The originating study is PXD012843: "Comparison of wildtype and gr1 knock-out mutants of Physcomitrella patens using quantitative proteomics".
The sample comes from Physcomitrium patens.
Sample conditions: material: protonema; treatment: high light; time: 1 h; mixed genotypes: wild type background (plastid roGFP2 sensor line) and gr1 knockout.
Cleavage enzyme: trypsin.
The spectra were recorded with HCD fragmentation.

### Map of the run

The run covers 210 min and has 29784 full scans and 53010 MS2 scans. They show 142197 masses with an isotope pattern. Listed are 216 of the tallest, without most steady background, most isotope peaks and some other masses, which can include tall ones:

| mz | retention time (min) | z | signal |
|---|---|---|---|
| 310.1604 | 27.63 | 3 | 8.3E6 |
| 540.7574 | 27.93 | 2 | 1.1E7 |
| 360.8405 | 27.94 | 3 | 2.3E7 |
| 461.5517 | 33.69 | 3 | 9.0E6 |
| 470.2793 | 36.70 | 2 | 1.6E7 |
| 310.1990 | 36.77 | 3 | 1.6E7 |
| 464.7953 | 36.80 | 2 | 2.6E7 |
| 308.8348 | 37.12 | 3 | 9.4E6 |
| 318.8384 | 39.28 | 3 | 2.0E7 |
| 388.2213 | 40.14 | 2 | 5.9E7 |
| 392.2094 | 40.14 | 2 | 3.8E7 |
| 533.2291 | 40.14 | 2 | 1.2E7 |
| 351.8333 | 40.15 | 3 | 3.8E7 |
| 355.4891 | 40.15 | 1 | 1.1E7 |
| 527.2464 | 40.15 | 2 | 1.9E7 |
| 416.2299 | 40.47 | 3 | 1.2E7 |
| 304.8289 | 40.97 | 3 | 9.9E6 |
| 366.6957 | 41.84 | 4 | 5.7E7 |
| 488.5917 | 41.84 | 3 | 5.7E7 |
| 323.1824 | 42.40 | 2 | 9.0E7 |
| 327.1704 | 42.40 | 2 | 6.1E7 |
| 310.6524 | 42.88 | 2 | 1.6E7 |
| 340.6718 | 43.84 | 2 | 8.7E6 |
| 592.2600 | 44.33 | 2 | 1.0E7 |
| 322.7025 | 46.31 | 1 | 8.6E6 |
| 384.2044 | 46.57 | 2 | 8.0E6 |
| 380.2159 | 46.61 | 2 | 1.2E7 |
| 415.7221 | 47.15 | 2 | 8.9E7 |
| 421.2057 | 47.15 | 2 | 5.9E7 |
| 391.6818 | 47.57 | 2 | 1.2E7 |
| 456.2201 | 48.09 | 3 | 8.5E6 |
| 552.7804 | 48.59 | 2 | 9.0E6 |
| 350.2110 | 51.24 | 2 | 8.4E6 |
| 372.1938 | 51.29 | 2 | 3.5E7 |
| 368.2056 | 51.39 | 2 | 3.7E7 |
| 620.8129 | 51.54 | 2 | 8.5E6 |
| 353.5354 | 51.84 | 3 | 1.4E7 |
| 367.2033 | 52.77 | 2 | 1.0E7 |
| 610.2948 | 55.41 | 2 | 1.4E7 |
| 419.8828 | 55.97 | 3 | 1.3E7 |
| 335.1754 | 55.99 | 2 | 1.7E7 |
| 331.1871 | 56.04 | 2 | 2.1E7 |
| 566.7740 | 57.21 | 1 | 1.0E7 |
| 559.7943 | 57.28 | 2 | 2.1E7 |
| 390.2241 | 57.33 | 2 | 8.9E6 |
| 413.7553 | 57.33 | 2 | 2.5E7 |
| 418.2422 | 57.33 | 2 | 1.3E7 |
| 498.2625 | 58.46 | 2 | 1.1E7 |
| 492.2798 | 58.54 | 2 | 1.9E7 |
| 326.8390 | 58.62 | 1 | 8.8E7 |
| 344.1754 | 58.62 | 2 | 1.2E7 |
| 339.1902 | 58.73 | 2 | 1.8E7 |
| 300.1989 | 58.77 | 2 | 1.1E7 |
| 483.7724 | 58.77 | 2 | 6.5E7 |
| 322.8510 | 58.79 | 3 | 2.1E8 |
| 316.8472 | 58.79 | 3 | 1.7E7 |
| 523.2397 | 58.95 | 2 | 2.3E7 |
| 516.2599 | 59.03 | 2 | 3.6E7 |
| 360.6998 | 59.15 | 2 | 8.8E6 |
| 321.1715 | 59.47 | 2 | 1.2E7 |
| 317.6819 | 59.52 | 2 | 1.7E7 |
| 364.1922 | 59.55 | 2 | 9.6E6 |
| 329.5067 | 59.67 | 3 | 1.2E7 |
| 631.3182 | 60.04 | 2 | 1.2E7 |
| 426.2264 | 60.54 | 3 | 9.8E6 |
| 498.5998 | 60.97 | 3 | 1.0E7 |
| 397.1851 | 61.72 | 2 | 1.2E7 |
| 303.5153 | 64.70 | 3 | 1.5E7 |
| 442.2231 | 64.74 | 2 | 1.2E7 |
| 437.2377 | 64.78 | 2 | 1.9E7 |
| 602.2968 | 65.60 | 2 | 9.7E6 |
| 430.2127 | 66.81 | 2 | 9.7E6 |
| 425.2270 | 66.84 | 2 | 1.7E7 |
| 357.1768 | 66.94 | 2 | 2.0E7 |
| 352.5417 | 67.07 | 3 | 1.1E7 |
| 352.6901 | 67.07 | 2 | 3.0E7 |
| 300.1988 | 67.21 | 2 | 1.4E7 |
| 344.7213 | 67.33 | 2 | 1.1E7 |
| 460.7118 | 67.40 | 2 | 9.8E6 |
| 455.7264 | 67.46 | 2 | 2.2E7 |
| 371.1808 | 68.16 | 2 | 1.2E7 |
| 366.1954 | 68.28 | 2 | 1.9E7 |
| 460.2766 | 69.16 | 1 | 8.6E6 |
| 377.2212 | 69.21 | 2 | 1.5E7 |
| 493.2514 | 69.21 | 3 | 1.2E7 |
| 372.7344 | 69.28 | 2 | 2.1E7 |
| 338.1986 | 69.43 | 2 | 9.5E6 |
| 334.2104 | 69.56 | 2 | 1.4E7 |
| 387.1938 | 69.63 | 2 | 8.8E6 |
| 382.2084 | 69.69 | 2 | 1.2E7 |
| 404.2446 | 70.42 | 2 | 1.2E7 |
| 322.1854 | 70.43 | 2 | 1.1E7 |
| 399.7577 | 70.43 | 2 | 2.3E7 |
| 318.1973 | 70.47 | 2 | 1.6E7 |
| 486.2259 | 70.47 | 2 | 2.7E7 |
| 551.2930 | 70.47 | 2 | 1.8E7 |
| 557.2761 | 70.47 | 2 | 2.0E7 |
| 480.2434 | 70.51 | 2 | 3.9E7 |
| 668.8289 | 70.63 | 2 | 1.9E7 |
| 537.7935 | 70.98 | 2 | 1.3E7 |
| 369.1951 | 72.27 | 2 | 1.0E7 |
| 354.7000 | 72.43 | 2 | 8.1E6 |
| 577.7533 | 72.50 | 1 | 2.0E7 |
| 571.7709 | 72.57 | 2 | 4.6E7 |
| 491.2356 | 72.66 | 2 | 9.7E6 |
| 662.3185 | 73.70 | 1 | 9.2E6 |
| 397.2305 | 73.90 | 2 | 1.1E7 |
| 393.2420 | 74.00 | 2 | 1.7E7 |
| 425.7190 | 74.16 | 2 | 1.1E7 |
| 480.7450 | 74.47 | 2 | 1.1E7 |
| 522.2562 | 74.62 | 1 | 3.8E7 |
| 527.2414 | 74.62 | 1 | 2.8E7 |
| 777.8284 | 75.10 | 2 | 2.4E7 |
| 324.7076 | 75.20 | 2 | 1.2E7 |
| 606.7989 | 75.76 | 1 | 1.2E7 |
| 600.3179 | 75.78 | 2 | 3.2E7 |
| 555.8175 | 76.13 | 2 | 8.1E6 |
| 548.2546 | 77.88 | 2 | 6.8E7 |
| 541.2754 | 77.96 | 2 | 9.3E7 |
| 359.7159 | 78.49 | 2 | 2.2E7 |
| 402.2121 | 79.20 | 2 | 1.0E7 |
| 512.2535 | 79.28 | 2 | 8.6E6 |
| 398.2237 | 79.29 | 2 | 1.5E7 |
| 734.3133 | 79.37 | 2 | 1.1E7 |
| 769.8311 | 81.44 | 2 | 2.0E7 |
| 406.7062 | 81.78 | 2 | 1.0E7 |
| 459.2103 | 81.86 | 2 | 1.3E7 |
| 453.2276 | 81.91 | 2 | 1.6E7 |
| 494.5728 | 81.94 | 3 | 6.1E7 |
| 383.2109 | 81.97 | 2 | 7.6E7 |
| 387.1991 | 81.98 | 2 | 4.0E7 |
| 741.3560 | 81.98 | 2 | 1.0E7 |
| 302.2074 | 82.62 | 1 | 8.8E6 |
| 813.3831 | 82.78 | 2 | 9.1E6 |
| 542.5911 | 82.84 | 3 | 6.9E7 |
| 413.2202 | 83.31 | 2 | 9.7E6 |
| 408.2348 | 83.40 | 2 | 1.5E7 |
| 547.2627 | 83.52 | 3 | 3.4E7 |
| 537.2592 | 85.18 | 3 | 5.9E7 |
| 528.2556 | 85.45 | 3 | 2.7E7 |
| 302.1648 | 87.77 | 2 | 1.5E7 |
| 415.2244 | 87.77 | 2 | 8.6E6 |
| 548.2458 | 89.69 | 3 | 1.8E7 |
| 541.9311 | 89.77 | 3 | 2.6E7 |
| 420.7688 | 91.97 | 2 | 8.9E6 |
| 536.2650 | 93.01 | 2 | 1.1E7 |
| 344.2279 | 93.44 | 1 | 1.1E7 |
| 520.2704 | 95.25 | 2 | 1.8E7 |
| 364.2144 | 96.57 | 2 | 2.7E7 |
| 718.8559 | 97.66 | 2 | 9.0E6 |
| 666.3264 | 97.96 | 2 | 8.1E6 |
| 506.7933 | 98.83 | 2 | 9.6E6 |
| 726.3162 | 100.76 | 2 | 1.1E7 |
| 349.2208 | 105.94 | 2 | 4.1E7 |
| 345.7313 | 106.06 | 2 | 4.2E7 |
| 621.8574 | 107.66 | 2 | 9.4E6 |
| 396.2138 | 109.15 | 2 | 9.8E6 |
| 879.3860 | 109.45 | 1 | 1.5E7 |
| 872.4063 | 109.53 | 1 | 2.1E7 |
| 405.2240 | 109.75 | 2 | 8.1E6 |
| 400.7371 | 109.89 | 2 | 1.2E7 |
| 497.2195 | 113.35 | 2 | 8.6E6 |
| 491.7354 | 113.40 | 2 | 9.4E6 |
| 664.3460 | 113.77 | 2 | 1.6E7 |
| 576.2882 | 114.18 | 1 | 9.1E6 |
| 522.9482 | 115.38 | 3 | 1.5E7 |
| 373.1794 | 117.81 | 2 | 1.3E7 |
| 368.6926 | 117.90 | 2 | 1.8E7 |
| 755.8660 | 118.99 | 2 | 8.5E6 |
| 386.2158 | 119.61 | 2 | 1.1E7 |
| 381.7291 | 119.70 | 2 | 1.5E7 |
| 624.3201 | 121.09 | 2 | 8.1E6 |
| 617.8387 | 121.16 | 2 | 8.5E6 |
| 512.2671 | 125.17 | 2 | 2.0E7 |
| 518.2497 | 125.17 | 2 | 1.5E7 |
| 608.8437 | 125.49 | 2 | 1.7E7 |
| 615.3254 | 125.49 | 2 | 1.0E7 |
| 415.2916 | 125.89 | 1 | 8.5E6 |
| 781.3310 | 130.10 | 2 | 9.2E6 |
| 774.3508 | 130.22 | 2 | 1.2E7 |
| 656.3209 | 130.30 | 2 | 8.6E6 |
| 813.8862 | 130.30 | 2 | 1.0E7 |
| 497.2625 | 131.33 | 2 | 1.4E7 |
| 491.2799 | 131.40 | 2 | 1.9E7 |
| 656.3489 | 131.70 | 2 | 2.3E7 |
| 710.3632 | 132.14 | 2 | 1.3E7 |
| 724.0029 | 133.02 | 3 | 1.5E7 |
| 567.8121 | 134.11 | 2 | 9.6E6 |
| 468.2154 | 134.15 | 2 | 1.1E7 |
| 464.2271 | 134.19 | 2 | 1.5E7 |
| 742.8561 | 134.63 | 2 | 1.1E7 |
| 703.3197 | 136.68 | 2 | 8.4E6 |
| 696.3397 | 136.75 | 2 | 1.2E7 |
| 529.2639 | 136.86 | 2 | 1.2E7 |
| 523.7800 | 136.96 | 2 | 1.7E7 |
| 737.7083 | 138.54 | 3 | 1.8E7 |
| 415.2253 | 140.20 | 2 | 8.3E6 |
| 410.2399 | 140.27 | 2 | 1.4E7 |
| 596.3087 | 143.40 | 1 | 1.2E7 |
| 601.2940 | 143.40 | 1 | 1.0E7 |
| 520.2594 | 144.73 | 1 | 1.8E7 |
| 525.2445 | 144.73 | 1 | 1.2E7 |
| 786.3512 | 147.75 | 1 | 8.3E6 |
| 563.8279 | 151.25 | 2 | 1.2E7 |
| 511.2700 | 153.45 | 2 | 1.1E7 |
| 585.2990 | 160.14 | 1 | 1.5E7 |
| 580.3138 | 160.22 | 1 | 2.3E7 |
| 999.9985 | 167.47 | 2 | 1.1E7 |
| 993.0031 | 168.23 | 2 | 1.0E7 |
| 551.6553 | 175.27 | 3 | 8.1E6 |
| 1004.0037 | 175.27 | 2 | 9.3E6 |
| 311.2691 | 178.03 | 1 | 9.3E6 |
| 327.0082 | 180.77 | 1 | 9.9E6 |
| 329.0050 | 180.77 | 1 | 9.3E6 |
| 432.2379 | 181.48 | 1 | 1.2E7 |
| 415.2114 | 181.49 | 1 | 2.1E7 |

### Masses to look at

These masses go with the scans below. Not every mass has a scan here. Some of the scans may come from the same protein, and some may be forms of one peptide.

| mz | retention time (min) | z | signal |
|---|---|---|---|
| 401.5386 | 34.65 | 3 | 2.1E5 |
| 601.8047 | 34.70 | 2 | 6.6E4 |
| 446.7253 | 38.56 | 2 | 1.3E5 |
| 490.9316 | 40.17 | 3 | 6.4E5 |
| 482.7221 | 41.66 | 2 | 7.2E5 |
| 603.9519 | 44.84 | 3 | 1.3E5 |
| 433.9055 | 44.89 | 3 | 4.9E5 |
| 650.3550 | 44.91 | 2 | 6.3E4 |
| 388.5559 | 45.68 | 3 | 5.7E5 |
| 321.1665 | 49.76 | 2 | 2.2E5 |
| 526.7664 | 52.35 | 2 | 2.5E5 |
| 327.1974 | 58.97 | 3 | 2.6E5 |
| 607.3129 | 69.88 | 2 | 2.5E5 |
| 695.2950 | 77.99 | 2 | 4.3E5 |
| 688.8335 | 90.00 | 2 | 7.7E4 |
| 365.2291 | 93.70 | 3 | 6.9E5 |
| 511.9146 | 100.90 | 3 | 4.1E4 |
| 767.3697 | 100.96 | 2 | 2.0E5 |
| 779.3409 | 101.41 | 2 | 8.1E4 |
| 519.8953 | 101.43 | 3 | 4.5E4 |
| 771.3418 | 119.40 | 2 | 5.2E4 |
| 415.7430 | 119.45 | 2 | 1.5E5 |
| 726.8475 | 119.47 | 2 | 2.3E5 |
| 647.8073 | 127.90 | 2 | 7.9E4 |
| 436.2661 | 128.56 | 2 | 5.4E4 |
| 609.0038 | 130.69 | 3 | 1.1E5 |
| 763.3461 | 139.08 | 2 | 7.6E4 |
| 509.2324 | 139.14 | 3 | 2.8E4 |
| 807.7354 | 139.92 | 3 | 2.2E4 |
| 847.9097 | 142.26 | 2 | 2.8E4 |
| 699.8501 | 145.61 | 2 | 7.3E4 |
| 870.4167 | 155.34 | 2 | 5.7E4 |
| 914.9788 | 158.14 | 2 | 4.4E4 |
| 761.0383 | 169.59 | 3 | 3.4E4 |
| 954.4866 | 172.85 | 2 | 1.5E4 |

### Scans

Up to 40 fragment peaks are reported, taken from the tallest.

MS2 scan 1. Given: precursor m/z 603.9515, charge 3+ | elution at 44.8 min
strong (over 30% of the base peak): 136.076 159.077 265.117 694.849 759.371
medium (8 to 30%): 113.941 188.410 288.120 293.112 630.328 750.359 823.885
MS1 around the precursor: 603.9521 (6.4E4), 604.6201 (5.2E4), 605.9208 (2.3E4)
Likeliest peptide: YEEEEEYGRPQKPR
Confidence in the match: fairly high
From: Uncharacterized protein (PHYPA_027741, A0A2K1IIE2)
Assigned peaks: Imm-Y 136.076, a_2 265.117, b_2 293.112, y_10 2+ 630.328, y_11 2+ 694.849, y_12-H2O 2+ 750.359, y_12 2+ 759.371, y_13 2+ 823.885

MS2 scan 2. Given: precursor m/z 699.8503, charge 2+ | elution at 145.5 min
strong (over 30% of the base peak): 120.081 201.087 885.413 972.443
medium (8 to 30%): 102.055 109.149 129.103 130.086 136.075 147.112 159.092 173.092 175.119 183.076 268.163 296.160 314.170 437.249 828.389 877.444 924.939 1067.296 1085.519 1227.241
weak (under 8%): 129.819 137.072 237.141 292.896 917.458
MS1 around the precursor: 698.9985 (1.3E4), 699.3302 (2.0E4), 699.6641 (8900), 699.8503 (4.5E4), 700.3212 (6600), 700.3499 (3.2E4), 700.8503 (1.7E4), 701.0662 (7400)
Likeliest peptide: EALLSGEFDYVR
Confidence in the match: high
From: phosphoglycerate mutase (2,3-diphosphoglycerate-independent) (LOC112277448, A9TEP2)
Assigned peaks: a_1 102.055, Imm-F 120.081, Imm-Y 136.075, a_2 173.092, y_1 175.119, b_2-H2O 183.076, b_2 201.087, b_3-H2O 296.160, b_3 314.170, y_3 437.249, y_6 828.389, y_7 885.413, y_8 972.443, y_9 1085.519

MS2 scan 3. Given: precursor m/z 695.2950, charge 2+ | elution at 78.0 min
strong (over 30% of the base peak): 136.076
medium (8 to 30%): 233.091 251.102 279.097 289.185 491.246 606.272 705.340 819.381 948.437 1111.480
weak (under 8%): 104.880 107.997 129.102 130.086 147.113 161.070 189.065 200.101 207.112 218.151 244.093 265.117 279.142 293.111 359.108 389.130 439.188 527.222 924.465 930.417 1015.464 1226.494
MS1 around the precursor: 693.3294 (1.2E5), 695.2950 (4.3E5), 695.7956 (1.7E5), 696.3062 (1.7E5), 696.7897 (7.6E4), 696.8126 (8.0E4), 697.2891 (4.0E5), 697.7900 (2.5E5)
Likeliest peptide: YDYENVDSDAAK
Confidence in the match: high
From: a variant or close relative of phosphoglucomutase (alpha-D-glucose-1,6-bisphosphate-dependent) (LOC112293410, A9RE43)
Assigned peaks: y_1-H2O 129.102, y_1-NH3 130.086, Imm-Y 136.076, y_1 147.113, y_2 218.151, EN internal 244.093, a_2 251.102, YE-CO internal 265.117, b_2 279.097, y_3 289.185, YE internal 293.111, DSDA internal 389.130, y_5 491.246, y_6 606.272, y_7 705.340, y_8 819.381, y_9-H2O 930.417, y_9 948.437, y_10 1111.480

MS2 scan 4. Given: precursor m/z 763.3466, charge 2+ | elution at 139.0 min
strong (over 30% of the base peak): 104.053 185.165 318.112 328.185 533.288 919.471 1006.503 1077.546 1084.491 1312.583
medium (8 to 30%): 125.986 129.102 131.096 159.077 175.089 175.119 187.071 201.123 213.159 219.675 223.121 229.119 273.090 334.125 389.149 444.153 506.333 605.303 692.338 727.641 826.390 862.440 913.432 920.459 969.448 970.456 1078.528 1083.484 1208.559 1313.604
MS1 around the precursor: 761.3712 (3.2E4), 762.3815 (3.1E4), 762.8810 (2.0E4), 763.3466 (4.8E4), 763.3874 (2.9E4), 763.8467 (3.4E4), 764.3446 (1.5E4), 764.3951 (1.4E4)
Likeliest peptide: DAMMASGVASEVMAR
Confidence in the match: high
From: FAS1 domain-containing protein (LOC112278159, A0A2K1IBX3)
Assigned peaks: Imm-M 104.053, a_2 159.077, y_1 175.119, b_2 187.071, EV-CO internal 201.123, EV internal 229.119, b_3 318.112, AMM internal 334.125, y_5 605.303, y_6 692.338, y_8 862.440, y_9 919.471, y_10 1006.503, y_11 1077.546, y_12 1208.559

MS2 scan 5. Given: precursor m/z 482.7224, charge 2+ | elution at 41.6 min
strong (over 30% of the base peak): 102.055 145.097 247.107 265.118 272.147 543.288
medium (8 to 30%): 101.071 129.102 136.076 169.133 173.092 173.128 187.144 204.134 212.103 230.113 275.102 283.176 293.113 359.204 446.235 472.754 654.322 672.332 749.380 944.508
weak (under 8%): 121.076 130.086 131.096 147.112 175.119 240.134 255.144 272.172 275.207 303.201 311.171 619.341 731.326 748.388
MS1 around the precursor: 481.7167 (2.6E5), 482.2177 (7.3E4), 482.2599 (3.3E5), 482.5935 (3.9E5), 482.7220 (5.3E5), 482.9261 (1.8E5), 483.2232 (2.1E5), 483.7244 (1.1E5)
Likeliest peptide: EYEPSSPR
Confidence in the match: high
From: RRM domain-containing protein (LOC112285874, A0A2K1K7L6)
Assigned peaks: a_1 102.055, Imm-Y 136.076, y_1 175.119, y_2-NH3 255.144, a_2 265.118, y_5 2+ 272.147, y_2 272.172, b_2-H2O 275.102, b_2 293.113, y_3 359.204, y_4 446.235, y_5 543.288, y_6-H2O 654.322, y_6 672.332

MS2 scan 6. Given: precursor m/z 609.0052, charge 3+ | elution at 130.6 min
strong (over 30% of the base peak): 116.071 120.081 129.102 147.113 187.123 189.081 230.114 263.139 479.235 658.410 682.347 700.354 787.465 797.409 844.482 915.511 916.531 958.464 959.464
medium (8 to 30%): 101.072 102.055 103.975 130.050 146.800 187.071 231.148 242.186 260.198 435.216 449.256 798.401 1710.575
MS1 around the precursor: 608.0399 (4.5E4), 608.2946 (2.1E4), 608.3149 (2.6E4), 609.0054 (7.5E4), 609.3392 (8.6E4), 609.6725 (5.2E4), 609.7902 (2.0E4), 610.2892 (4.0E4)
Likeliest peptide: LKEVDDPIAGEGEVLIK
Confidence in the match: high
From: Enoyl reductase (ER) domain-containing protein (LOC112289939, A9SWH3)
Assigned peaks: Imm-E 102.055, y_1-H2O 129.102, y_1 147.113, b_2 242.186, y_2 260.198, y_9-H2O 2+ 449.256, y_6 658.410, b_6-H2O 682.347, b_6 700.354, y_7 787.465, b_7 797.409, y_8 844.482, y_9 915.511

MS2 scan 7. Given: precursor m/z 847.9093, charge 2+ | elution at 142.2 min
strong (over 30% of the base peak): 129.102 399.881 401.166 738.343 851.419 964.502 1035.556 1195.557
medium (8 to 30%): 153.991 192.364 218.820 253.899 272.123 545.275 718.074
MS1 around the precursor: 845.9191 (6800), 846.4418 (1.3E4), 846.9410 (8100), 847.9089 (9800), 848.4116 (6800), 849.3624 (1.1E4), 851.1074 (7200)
Likeliest peptide: VGDEVC(cam)ALLGGGGYAEK
Confidence in the match: fairly high
From: Enoyl reductase (ER) domain-containing protein (LOC112289939, A9SWH3)
Assigned peaks: a_2 129.102, b_3 272.123, b_4 401.166, y_8 738.343, y_9 851.419, y_10 964.502, y_11 1035.556, y_12 1195.557

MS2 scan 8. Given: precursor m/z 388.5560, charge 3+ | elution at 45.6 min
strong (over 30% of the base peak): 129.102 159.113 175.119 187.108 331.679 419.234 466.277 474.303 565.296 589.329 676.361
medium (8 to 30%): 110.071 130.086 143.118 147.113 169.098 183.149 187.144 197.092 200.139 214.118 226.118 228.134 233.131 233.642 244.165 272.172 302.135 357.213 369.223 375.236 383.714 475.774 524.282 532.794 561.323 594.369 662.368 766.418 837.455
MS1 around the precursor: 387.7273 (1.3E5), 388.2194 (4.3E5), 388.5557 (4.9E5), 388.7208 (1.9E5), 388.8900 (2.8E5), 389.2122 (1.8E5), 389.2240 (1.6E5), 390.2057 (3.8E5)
Likeliest peptide: VNLAGDKPPPR
Confidence in the match: high
From: RRM domain-containing protein (LOC112285874, A0A2K1K7L6)
Assigned peaks: y_1 175.119, b_2-NH3 197.092, b_2 214.118, y_4 2+ 233.642, y_2 272.172, y_3 369.223, y_7 2+ 383.714, y_8 2+ 419.234, y_4 466.277, y_9 2+ 475.774, y_10-NH3 2+ 524.282, y_10 2+ 532.794, y_5 594.369, y_7 766.418, y_8 837.455

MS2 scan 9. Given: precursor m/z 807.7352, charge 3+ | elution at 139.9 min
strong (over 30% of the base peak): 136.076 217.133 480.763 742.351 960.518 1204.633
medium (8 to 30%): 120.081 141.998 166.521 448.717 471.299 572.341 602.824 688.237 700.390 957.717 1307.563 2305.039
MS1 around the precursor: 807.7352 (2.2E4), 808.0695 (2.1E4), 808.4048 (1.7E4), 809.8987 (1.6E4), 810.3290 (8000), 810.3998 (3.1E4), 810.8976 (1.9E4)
Likeliest peptide: SHPSYGIPSYGAPFPYQTPGAVK
Confidence in the match: fairly high
From: Uncharacterized protein (LOC112276042, A0A2K1II50)
Assigned peaks: Imm-F 120.081, Imm-Y 136.076, y_5 471.299, y_9 2+ 480.763, y_6 572.341, y_11 2+ 602.824, y_7 700.390, b_7 742.351, y_9 960.518, y_11 1204.633

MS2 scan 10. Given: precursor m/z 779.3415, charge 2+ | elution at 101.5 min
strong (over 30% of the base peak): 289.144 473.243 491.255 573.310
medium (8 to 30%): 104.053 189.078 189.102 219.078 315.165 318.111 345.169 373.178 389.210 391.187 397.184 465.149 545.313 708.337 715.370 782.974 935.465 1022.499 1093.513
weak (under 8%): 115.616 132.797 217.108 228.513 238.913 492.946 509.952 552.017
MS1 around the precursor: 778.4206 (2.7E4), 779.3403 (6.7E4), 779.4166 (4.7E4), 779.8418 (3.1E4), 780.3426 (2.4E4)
Likeliest peptide: DAMM(ox)ASGVASEVM(ox)AR
Confidence in the match: fairly high
From: FAS1 domain-containing protein (LOC112278159, A0A2K1IBX3)
Assigned peaks: Imm-M 104.053, ASGV internal 315.165, b_3 318.111, b_4 465.149, y_6 708.337, y_7-CH4SO 715.370, y_9 935.465, y_10 1022.499

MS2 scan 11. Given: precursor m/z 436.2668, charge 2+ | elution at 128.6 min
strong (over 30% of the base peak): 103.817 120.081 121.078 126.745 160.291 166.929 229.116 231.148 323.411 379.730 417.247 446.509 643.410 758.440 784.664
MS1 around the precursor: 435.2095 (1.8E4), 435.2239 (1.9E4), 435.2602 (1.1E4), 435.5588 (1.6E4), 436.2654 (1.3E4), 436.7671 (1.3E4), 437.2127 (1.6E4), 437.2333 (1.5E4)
Likeliest peptide: LDLLIER
Confidence in the match: fairly high
From: Aminopeptidase (LOC112280639, A0A2K1KTQ4)
Assigned peaks: b_2 229.116, y_6 2+ 379.730, y_3 417.247, y_5 643.410, y_6 758.440

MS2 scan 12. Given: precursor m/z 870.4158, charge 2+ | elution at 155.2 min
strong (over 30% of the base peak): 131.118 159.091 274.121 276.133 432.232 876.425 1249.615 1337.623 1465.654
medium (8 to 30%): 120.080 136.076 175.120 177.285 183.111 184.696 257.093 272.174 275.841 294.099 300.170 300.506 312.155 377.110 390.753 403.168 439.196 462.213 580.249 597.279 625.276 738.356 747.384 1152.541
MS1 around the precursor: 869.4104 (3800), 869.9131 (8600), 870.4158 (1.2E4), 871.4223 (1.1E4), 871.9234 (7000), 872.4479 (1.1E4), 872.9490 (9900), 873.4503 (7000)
Likeliest peptide: LC(cam)ESPYLESIDWAR picked at isotope +1
Confidence in the match: high
From: 6-phosphogluconolactonase (LOC112292866, A0A2K1L4M1)
Assigned peaks: Imm-Y 136.076, Imm-W 159.091, y_1 175.120, b_2 274.121, b_3 403.168, y_3 432.232, y_6 747.384, y_7 876.425, y_10 1249.615

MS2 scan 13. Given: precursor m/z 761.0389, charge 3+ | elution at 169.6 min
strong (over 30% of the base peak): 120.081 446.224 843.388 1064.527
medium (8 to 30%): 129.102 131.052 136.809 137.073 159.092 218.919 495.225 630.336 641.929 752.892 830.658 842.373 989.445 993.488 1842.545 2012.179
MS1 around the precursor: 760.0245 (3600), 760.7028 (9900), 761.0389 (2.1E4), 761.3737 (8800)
Likeliest peptide: QDHYLANFVQATFDALPSDK picked at isotope +1
Confidence in the match: fairly high
From: phosphoglucomutase (alpha-D-glucose-1,6-bisphosphate-dependent) (LOC112293410, A9RE43)
Assigned peaks: Imm-F 120.081, y_1-H2O 129.102, y_4 446.224, b_8 2+ 495.225, y_6 630.336, b_7 842.373, b_8 989.445, y_9 993.488, y_10 1064.527

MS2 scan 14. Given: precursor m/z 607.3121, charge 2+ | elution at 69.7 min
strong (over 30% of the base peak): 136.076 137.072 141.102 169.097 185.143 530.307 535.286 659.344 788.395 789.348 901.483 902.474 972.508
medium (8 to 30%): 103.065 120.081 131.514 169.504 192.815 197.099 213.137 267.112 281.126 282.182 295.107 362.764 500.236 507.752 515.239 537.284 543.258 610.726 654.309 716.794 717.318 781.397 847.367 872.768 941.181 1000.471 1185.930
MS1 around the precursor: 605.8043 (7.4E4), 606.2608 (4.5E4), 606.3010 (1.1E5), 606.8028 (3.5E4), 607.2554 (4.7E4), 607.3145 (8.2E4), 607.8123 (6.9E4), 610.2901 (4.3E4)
Likeliest peptide: GSPALEEVQQR
Confidence in the match: high
From: Rubisco LSMT substrate-binding domain-containing protein (LOC112275359, A0A7I4CBQ3)
Assigned peaks: PAL internal 282.182, y_4 530.307, y_9 2+ 535.286, y_5 659.344, y_6 788.395, y_7 901.483, y_8 972.508

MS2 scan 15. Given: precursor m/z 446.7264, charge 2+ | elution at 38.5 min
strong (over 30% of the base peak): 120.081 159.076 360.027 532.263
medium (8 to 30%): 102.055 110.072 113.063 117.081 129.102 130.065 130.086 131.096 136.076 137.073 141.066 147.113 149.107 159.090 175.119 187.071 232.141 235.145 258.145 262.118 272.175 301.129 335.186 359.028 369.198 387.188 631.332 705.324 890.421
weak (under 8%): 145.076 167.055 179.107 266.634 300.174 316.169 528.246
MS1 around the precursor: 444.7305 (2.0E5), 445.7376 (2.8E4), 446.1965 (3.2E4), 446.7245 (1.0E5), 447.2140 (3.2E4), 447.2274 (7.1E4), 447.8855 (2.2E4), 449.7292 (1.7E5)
Likeliest peptide: GGFVYHGR
Confidence in the match: fairly high
From: Large ribosomal subunit protein uL18c (LOC112288294, A0A2K1JTI0)
Assigned peaks: Imm-H 110.072, Imm-F 120.081, Imm-Y 136.076, y_1 175.119, y_2 232.141, b_3 262.118, y_4 2+ 266.634, YH internal 301.129, y_5 2+ 316.169, y_3 369.198, y_4 532.263, y_5 631.332

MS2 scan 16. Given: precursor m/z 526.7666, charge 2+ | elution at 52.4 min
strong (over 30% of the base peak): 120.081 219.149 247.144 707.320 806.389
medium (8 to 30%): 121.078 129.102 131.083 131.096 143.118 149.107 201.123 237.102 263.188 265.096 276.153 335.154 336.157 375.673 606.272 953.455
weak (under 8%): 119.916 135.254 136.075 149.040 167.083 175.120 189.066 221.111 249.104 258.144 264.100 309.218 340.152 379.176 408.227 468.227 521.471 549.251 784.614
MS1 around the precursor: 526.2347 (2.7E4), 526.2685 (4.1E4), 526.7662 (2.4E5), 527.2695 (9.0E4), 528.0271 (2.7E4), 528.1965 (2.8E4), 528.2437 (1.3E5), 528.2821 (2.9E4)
Likeliest peptide: VFVTGGSEEK
Confidence in the match: high
From: Enoyl reductase (ER) domain-containing protein (LOC112289939, A9SWH3)
Assigned peaks: Imm-F 120.081, y_1-H2O 129.102, VT internal 201.123, a_2 219.149, b_2 247.144, y_2-H2O 258.144, y_2 276.153, y_9-H2O 2+ 468.227, y_5 549.251, y_6 606.272, y_7 707.320, y_8 806.389, y_9 953.455

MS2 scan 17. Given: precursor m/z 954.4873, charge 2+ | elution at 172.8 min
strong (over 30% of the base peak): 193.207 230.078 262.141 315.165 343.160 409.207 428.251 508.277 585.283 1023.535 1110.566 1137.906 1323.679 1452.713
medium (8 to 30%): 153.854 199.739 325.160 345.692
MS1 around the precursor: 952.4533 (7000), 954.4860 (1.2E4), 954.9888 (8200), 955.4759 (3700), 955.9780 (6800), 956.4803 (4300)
Likeliest peptide: GGDILENVSSVDTIVFDK
Confidence in the match: high
From: HMA domain-containing protein (LOC112275106, A0A2K1IN20)
Assigned peaks: b_3 230.078, y_2 262.141, a_4 315.165, b_4 343.160, y_3 409.207, y_4 508.277, b_6 585.283, y_9 1023.535, y_10 1110.566, y_12 1323.679, y_13 1452.713

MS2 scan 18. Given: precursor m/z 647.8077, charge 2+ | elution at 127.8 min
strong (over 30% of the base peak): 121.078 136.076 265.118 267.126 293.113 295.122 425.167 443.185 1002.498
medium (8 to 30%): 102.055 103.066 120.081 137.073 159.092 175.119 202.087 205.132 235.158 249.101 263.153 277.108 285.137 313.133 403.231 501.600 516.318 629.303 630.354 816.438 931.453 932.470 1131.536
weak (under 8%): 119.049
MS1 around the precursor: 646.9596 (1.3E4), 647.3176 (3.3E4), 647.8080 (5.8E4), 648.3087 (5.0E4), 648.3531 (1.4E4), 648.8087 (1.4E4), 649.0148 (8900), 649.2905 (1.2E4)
Likeliest peptide: YEADWNIVER
Confidence in the match: high
From: phosphoglycerate mutase (2,3-diphosphoglycerate-independent) (LOC112277448, A9TEP2)
Assigned peaks: Imm-E 102.055, Imm-Y 136.076, Imm-W 159.092, y_1 175.119, a_2 265.118, b_2 293.113, y_3 403.231, y_4 516.318, y_5 630.354, y_6 816.438, y_7 931.453, y_8 1002.498, y_9 1131.536

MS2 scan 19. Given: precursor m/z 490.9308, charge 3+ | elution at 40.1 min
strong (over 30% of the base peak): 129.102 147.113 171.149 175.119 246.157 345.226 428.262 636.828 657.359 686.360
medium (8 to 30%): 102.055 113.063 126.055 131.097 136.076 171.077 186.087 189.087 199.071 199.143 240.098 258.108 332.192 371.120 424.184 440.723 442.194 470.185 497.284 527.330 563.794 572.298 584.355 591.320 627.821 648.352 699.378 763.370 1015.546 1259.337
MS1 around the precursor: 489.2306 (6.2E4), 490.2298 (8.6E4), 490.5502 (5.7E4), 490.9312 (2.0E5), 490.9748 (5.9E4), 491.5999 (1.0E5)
Likeliest peptide: VVEQETKPIDGQK
Confidence in the match: high
From: a variant or close relative of phosphoglucomutase (alpha-D-glucose-1,6-bisphosphate-dependent) (LOC112293410, A9RE43)
Assigned peaks: Imm-E 102.055, y_1-H2O 129.102, y_1 147.113, a_2 171.149, b_2 199.143, y_3 332.192, y_10-NH3 2+ 563.794, y_10 2+ 572.298, y_11-H2O 2+ 627.821, y_11 2+ 636.828, y_6 657.359, y_12 2+ 686.360, y_9 1015.546

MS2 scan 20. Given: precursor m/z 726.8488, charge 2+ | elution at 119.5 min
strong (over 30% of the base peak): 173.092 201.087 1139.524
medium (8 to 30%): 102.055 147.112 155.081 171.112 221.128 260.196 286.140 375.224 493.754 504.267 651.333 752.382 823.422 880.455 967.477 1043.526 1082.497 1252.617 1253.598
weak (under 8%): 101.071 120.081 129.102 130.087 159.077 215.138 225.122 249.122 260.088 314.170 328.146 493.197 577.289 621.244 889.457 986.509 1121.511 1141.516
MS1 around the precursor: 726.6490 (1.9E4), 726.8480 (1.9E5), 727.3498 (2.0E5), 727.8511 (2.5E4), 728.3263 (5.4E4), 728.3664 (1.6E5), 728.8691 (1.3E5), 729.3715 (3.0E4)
Likeliest peptide: AELGDSGATFEDIK
Confidence in the match: high
From: Uncharacterized protein (LOC112276042, A0A2K1II50)
Assigned peaks: Imm-E 102.055, Imm-F 120.081, y_1-H2O 129.102, y_1-NH3 130.087, y_1 147.112, LG internal 171.112, a_2 173.092, b_2 201.087, TF-CO internal 221.128, TF internal 249.122, GDS internal 260.088, y_2 260.196, LGD internal 286.140, b_3 314.170, y_3 375.224, y_4 504.267, y_5 651.333, y_6 752.382, y_7 823.422, y_9 967.477, y_10 1082.497, y_11-H2O 1121.511, y_11 1139.524, y_12 1252.617

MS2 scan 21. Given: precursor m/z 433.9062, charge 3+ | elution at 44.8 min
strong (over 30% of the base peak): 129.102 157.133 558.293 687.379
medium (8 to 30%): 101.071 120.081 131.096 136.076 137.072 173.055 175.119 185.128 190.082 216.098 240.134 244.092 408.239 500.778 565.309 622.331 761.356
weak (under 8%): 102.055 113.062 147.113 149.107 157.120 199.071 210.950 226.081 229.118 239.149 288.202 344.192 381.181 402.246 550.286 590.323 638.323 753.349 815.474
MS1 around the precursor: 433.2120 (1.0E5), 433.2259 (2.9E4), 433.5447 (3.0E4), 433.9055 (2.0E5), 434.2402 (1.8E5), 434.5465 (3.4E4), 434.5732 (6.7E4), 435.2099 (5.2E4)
Likeliest peptide: AIDGQKPGTSGLR
Confidence in the match: high
From: phosphoglucomutase (alpha-D-glucose-1,6-bisphosphate-dependent) (LOC112293410, A9RE43)
Assigned peaks: Imm-Q 101.071, a_2 157.133, DG internal 173.055, y_1 175.119, b_2 185.128, ID internal 229.118, y_2 288.202, y_7 2+ 344.192, y_8 2+ 408.239, y_10 2+ 500.778, y_11 2+ 558.293, y_6 590.323, y_7 687.379, y_8 815.474

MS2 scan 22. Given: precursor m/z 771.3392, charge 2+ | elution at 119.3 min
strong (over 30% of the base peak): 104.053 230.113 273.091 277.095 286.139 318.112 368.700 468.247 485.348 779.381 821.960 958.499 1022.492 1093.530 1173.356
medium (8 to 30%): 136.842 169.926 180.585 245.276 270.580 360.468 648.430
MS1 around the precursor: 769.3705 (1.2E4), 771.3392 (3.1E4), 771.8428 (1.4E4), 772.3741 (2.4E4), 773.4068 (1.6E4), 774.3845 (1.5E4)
Compared with scan 4, this peptide measures about 15.99 Da heavier. The peaks in common include that scan's b_3. Moved by the same mass: that scan's y_10 to 1022.492, y_11 to 1093.530.
Likeliest peptide: DAMMASGVASEVM(ox)AR
Confidence in the match: fairly high
From: FAS1 domain-containing protein (LOC112278159, A0A2K1IBX3)
Assigned peaks: Imm-M 104.053, b_3 318.112, y_7 779.381, y_10-CH4SO 958.499, y_10 1022.492, y_11 1093.530

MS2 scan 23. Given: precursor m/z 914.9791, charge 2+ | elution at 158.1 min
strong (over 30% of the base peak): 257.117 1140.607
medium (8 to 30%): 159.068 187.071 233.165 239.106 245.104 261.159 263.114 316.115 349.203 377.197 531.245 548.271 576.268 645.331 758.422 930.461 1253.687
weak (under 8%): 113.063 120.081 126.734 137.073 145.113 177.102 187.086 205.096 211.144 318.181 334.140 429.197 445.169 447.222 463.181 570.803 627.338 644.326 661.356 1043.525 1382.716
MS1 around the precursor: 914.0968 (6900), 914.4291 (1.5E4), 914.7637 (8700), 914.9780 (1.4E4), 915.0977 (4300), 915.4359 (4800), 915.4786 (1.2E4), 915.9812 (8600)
Likeliest peptide: IFGEELPLGDLPSQSAR
Confidence in the match: high
From: 6-phosphogluconolactonase (LOC112292866, A0A2K1L4M1)
Assigned peaks: Imm-F 120.081, FG-CO internal 177.102, GE internal 187.071, FG internal 205.096, LP internal 211.144, a_2 233.165, b_2 261.159, GEE internal 316.115, b_3 318.181, FGE internal 334.140, GEEL internal 429.197, b_4 447.222, FGEE internal 463.181, y_5-NH3 531.245, y_5 548.271, y_11 2+ 570.803, b_5 576.268, y_12 2+ 627.338, y_6 645.331, y_7 758.422, y_9 930.461, y_11 1140.607, y_12 1253.687, y_13 1382.716

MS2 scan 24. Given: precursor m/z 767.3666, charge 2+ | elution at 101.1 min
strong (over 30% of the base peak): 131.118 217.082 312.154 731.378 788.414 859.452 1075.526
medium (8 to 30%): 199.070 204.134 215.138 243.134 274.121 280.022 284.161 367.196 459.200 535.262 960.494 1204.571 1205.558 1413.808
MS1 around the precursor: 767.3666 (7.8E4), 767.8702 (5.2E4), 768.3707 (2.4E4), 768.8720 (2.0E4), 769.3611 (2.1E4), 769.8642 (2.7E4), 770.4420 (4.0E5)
Likeliest peptide: DTIEDTAGPTIDSAK
Confidence in the match: fairly high
From: a variant or close relative of Large ribosomal subunit protein uL18c (LOC112288294, A0A2K1JTI0)
Assigned peaks: b_2-H2O 199.070, TI internal 215.138, b_2 217.082, IE internal 243.134, b_3-H2O 312.154, y_8 788.414, y_9 859.452, y_10 960.494, y_11 1075.526, y_12 1204.571

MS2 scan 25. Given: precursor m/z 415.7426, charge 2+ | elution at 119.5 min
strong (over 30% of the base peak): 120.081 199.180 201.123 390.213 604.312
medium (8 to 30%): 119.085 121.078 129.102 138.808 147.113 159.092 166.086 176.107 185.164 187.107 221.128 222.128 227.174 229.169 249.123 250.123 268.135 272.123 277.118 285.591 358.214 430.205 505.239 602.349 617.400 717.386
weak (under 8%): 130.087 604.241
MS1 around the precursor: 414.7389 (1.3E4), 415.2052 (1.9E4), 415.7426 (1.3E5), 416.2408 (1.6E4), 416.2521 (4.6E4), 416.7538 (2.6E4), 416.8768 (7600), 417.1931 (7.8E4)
Likeliest peptide: LLVDGWK
Confidence in the match: high
From: HMA domain-containing protein (LOC112275106, A0A2K1IN20)
Assigned peaks: y_1-H2O 129.102, y_1-NH3 130.087, y_1 147.113, Imm-W 159.092, a_2 199.180, b_2 227.174, VDG internal 272.123, y_3 390.213, y_4 505.239, y_5 604.312, y_6 717.386

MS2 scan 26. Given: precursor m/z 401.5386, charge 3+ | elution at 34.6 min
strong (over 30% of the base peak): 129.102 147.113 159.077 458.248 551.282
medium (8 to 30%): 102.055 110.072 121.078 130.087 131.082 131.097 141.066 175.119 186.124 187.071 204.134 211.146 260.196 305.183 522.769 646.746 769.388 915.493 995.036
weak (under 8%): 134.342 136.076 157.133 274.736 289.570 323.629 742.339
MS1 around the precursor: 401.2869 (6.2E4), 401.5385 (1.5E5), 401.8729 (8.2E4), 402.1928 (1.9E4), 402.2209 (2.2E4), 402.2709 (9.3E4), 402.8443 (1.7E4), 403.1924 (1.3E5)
Likeliest peptide: TGEPLRDETGK
Confidence in the match: high
From: phosphoglycerate mutase (2,3-diphosphoglycerate-independent) (LOC112277448, A9TEP2)
Assigned peaks: Imm-E 102.055, y_1-H2O 129.102, y_1-NH3 130.087, a_2 131.082, b_2-H2O 141.066, y_1 147.113, b_2 159.077, y_2-H2O 186.124, GE internal 187.071, y_2 204.134, PL internal 211.146, y_3 305.183, y_8 2+ 458.248, y_9 2+ 522.769, y_10 2+ 551.282, b_7 769.388, y_8 915.493

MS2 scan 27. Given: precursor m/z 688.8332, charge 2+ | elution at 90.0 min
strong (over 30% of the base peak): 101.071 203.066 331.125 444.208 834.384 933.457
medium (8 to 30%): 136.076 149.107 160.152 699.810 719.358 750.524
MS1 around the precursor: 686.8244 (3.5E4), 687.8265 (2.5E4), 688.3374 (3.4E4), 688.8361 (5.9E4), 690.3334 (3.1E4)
Likeliest peptide: SDQLVDGEGELSK
Confidence in the match: fairly high
From: Coatomer subunit beta' (LOC112275632, A0A2K1KZQ0)
Assigned peaks: Imm-Q 101.071, b_2 203.066, b_3 331.125, b_4 444.208, y_7 719.358, y_8 834.384, y_9 933.457

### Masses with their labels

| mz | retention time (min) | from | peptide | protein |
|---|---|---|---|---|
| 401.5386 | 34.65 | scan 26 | TGEPLRDETGK | phosphoglycerate mutase (2,3-diphosphoglycerate-independent) (A9TEP2) |
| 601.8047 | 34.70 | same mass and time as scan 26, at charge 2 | TGEPLRDETGK | phosphoglycerate mutase (2,3-diphosphoglycerate-independent) (A9TEP2) |
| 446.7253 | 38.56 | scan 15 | GGFVYHGR | Large ribosomal subunit protein uL18c (A0A2K1JTI0) |
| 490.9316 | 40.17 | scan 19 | VVEQETKPIDGQK | a variant or close relative of phosphoglucomutase (alpha-D-glucose-1,6-bisphosphate-dependent) (A9RE43) |
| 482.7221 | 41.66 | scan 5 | EYEPSSPR | RRM domain-containing protein (A0A2K1K7L6) |
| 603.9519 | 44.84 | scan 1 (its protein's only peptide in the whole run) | YEEEEEYGRPQKPR | Uncharacterized protein (A0A2K1IIE2) (rests on one peptide) |
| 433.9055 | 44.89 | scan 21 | AIDGQKPGTSGLR | phosphoglucomutase (alpha-D-glucose-1,6-bisphosphate-dependent) (A9RE43) |
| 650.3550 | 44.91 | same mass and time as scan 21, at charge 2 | AIDGQKPGTSGLR | phosphoglucomutase (alpha-D-glucose-1,6-bisphosphate-dependent) (A9RE43) |
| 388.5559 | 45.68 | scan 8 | VNLAGDKPPPR | RRM domain-containing protein (A0A2K1K7L6) |
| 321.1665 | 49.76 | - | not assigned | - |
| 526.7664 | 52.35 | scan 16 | VFVTGGSEEK | Enoyl reductase (ER) domain-containing protein (A9SWH3) |
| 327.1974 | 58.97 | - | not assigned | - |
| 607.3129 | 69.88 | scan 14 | GSPALEEVQQR | Rubisco LSMT substrate-binding domain-containing protein (A0A7I4CBQ3) |
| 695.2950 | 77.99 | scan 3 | YDYENVDSDAAK | a variant or close relative of phosphoglucomutase (alpha-D-glucose-1,6-bisphosphate-dependent) (A9RE43) |
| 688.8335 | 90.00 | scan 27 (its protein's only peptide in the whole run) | SDQLVDGEGELSK | Coatomer subunit beta' (A0A2K1KZQ0) (rests on one peptide) |
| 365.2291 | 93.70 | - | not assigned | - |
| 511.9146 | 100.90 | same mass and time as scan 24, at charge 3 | DTIEDTAGPTIDSAK | a variant or close relative of Large ribosomal subunit protein uL18c (A0A2K1JTI0) |
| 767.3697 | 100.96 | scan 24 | DTIEDTAGPTIDSAK | a variant or close relative of Large ribosomal subunit protein uL18c (A0A2K1JTI0) |
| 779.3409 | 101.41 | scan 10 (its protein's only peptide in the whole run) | DAMM(ox)ASGVASEVM(ox)AR | FAS1 domain-containing protein (A0A2K1IBX3) (rests on one peptide) |
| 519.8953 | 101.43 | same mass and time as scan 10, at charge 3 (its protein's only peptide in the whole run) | DAMM(ox)ASGVASEVM(ox)AR | FAS1 domain-containing protein (A0A2K1IBX3) (rests on one peptide) |
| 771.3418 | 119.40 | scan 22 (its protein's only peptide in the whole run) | DAMMASGVASEVM(ox)AR | FAS1 domain-containing protein (A0A2K1IBX3) (rests on one peptide) |
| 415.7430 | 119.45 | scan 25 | LLVDGWK | HMA domain-containing protein (A0A2K1IN20) |
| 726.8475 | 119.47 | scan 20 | AELGDSGATFEDIK | Uncharacterized protein (A0A2K1II50) |
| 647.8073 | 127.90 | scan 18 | YEADWNIVER | phosphoglycerate mutase (2,3-diphosphoglycerate-independent) (A9TEP2) |
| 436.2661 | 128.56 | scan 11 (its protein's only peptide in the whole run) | LDLLIER | Aminopeptidase (A0A2K1KTQ4) (rests on one peptide) |
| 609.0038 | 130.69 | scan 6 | LKEVDDPIAGEGEVLIK | Enoyl reductase (ER) domain-containing protein (A9SWH3) |
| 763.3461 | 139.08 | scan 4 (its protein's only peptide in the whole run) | DAMMASGVASEVMAR | FAS1 domain-containing protein (A0A2K1IBX3) (rests on one peptide) |
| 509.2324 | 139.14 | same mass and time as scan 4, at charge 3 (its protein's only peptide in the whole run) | DAMMASGVASEVMAR | FAS1 domain-containing protein (A0A2K1IBX3) (rests on one peptide) |
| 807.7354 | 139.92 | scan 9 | SHPSYGIPSYGAPFPYQTPGAVK | Uncharacterized protein (A0A2K1II50) |
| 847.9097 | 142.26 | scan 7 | VGDEVC(cam)ALLGGGGYAEK | Enoyl reductase (ER) domain-containing protein (A9SWH3) |
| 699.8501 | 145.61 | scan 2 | EALLSGEFDYVR | phosphoglycerate mutase (2,3-diphosphoglycerate-independent) (A9TEP2) |
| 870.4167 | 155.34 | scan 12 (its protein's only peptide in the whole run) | LC(cam)ESPYLESIDWAR picked at isotope +1 | 6-phosphogluconolactonase (A0A2K1L4M1) (rests on one peptide) |
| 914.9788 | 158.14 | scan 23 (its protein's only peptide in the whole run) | IFGEELPLGDLPSQSAR | 6-phosphogluconolactonase (A0A2K1L4M1) (rests on one peptide) |
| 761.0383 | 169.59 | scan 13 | QDHYLANFVQATFDALPSDK picked at isotope +1 | phosphoglucomutase (alpha-D-glucose-1,6-bisphosphate-dependent) (A9RE43) |
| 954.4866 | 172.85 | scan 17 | GGDILENVSSVDTIVFDK | HMA domain-containing protein (A0A2K1IN20) |

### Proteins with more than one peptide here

- Scans 2, 18 and 26: 3 peptides of phosphoglycerate mutase (2,3-diphosphoglycerate-independent) (LOC112277448, A9TEP2). These scans cover residues 217-226, 415-426 and 487-497 of its 560 residues.
- Scans 3, 13, 19 and 21: 4 peptides of phosphoglucomutase (alpha-D-glucose-1,6-bisphosphate-dependent) (LOC112293410, A9RE43) or of its close relatives.
- Scans 5 and 8: 2 peptides of RRM domain-containing protein (LOC112285874, A0A2K1K7L6). These scans cover residues 311-318 and 407-417 of its 418 residues.
- Scans 6, 7 and 16: 3 peptides of Enoyl reductase (ER) domain-containing protein (LOC112289939, A9SWH3). These scans cover residues 17-33, 81-97 and 167-176 of its 328 residues.
- Scans 9 and 20: 2 peptides of Uncharacterized protein (LOC112276042, A0A2K1II50). These scans cover residues 59-81 and 139-152 of its 301 residues.
- Scans 12 and 23: 2 peptides of 6-phosphogluconolactonase (LOC112292866, A0A2K1L4M1). These scans cover residues 143-156 and 305-321 of its 339 residues.
- Scans 15 and 24: 2 peptides of Large ribosomal subunit protein uL18c (LOC112288294, A0A2K1JTI0) or of its close relatives.
- Scans 17 and 25: 2 peptides of HMA domain-containing protein (LOC112275106, A0A2K1IN20). These scans cover residues 345-351 and 626-643 of its 1007 residues.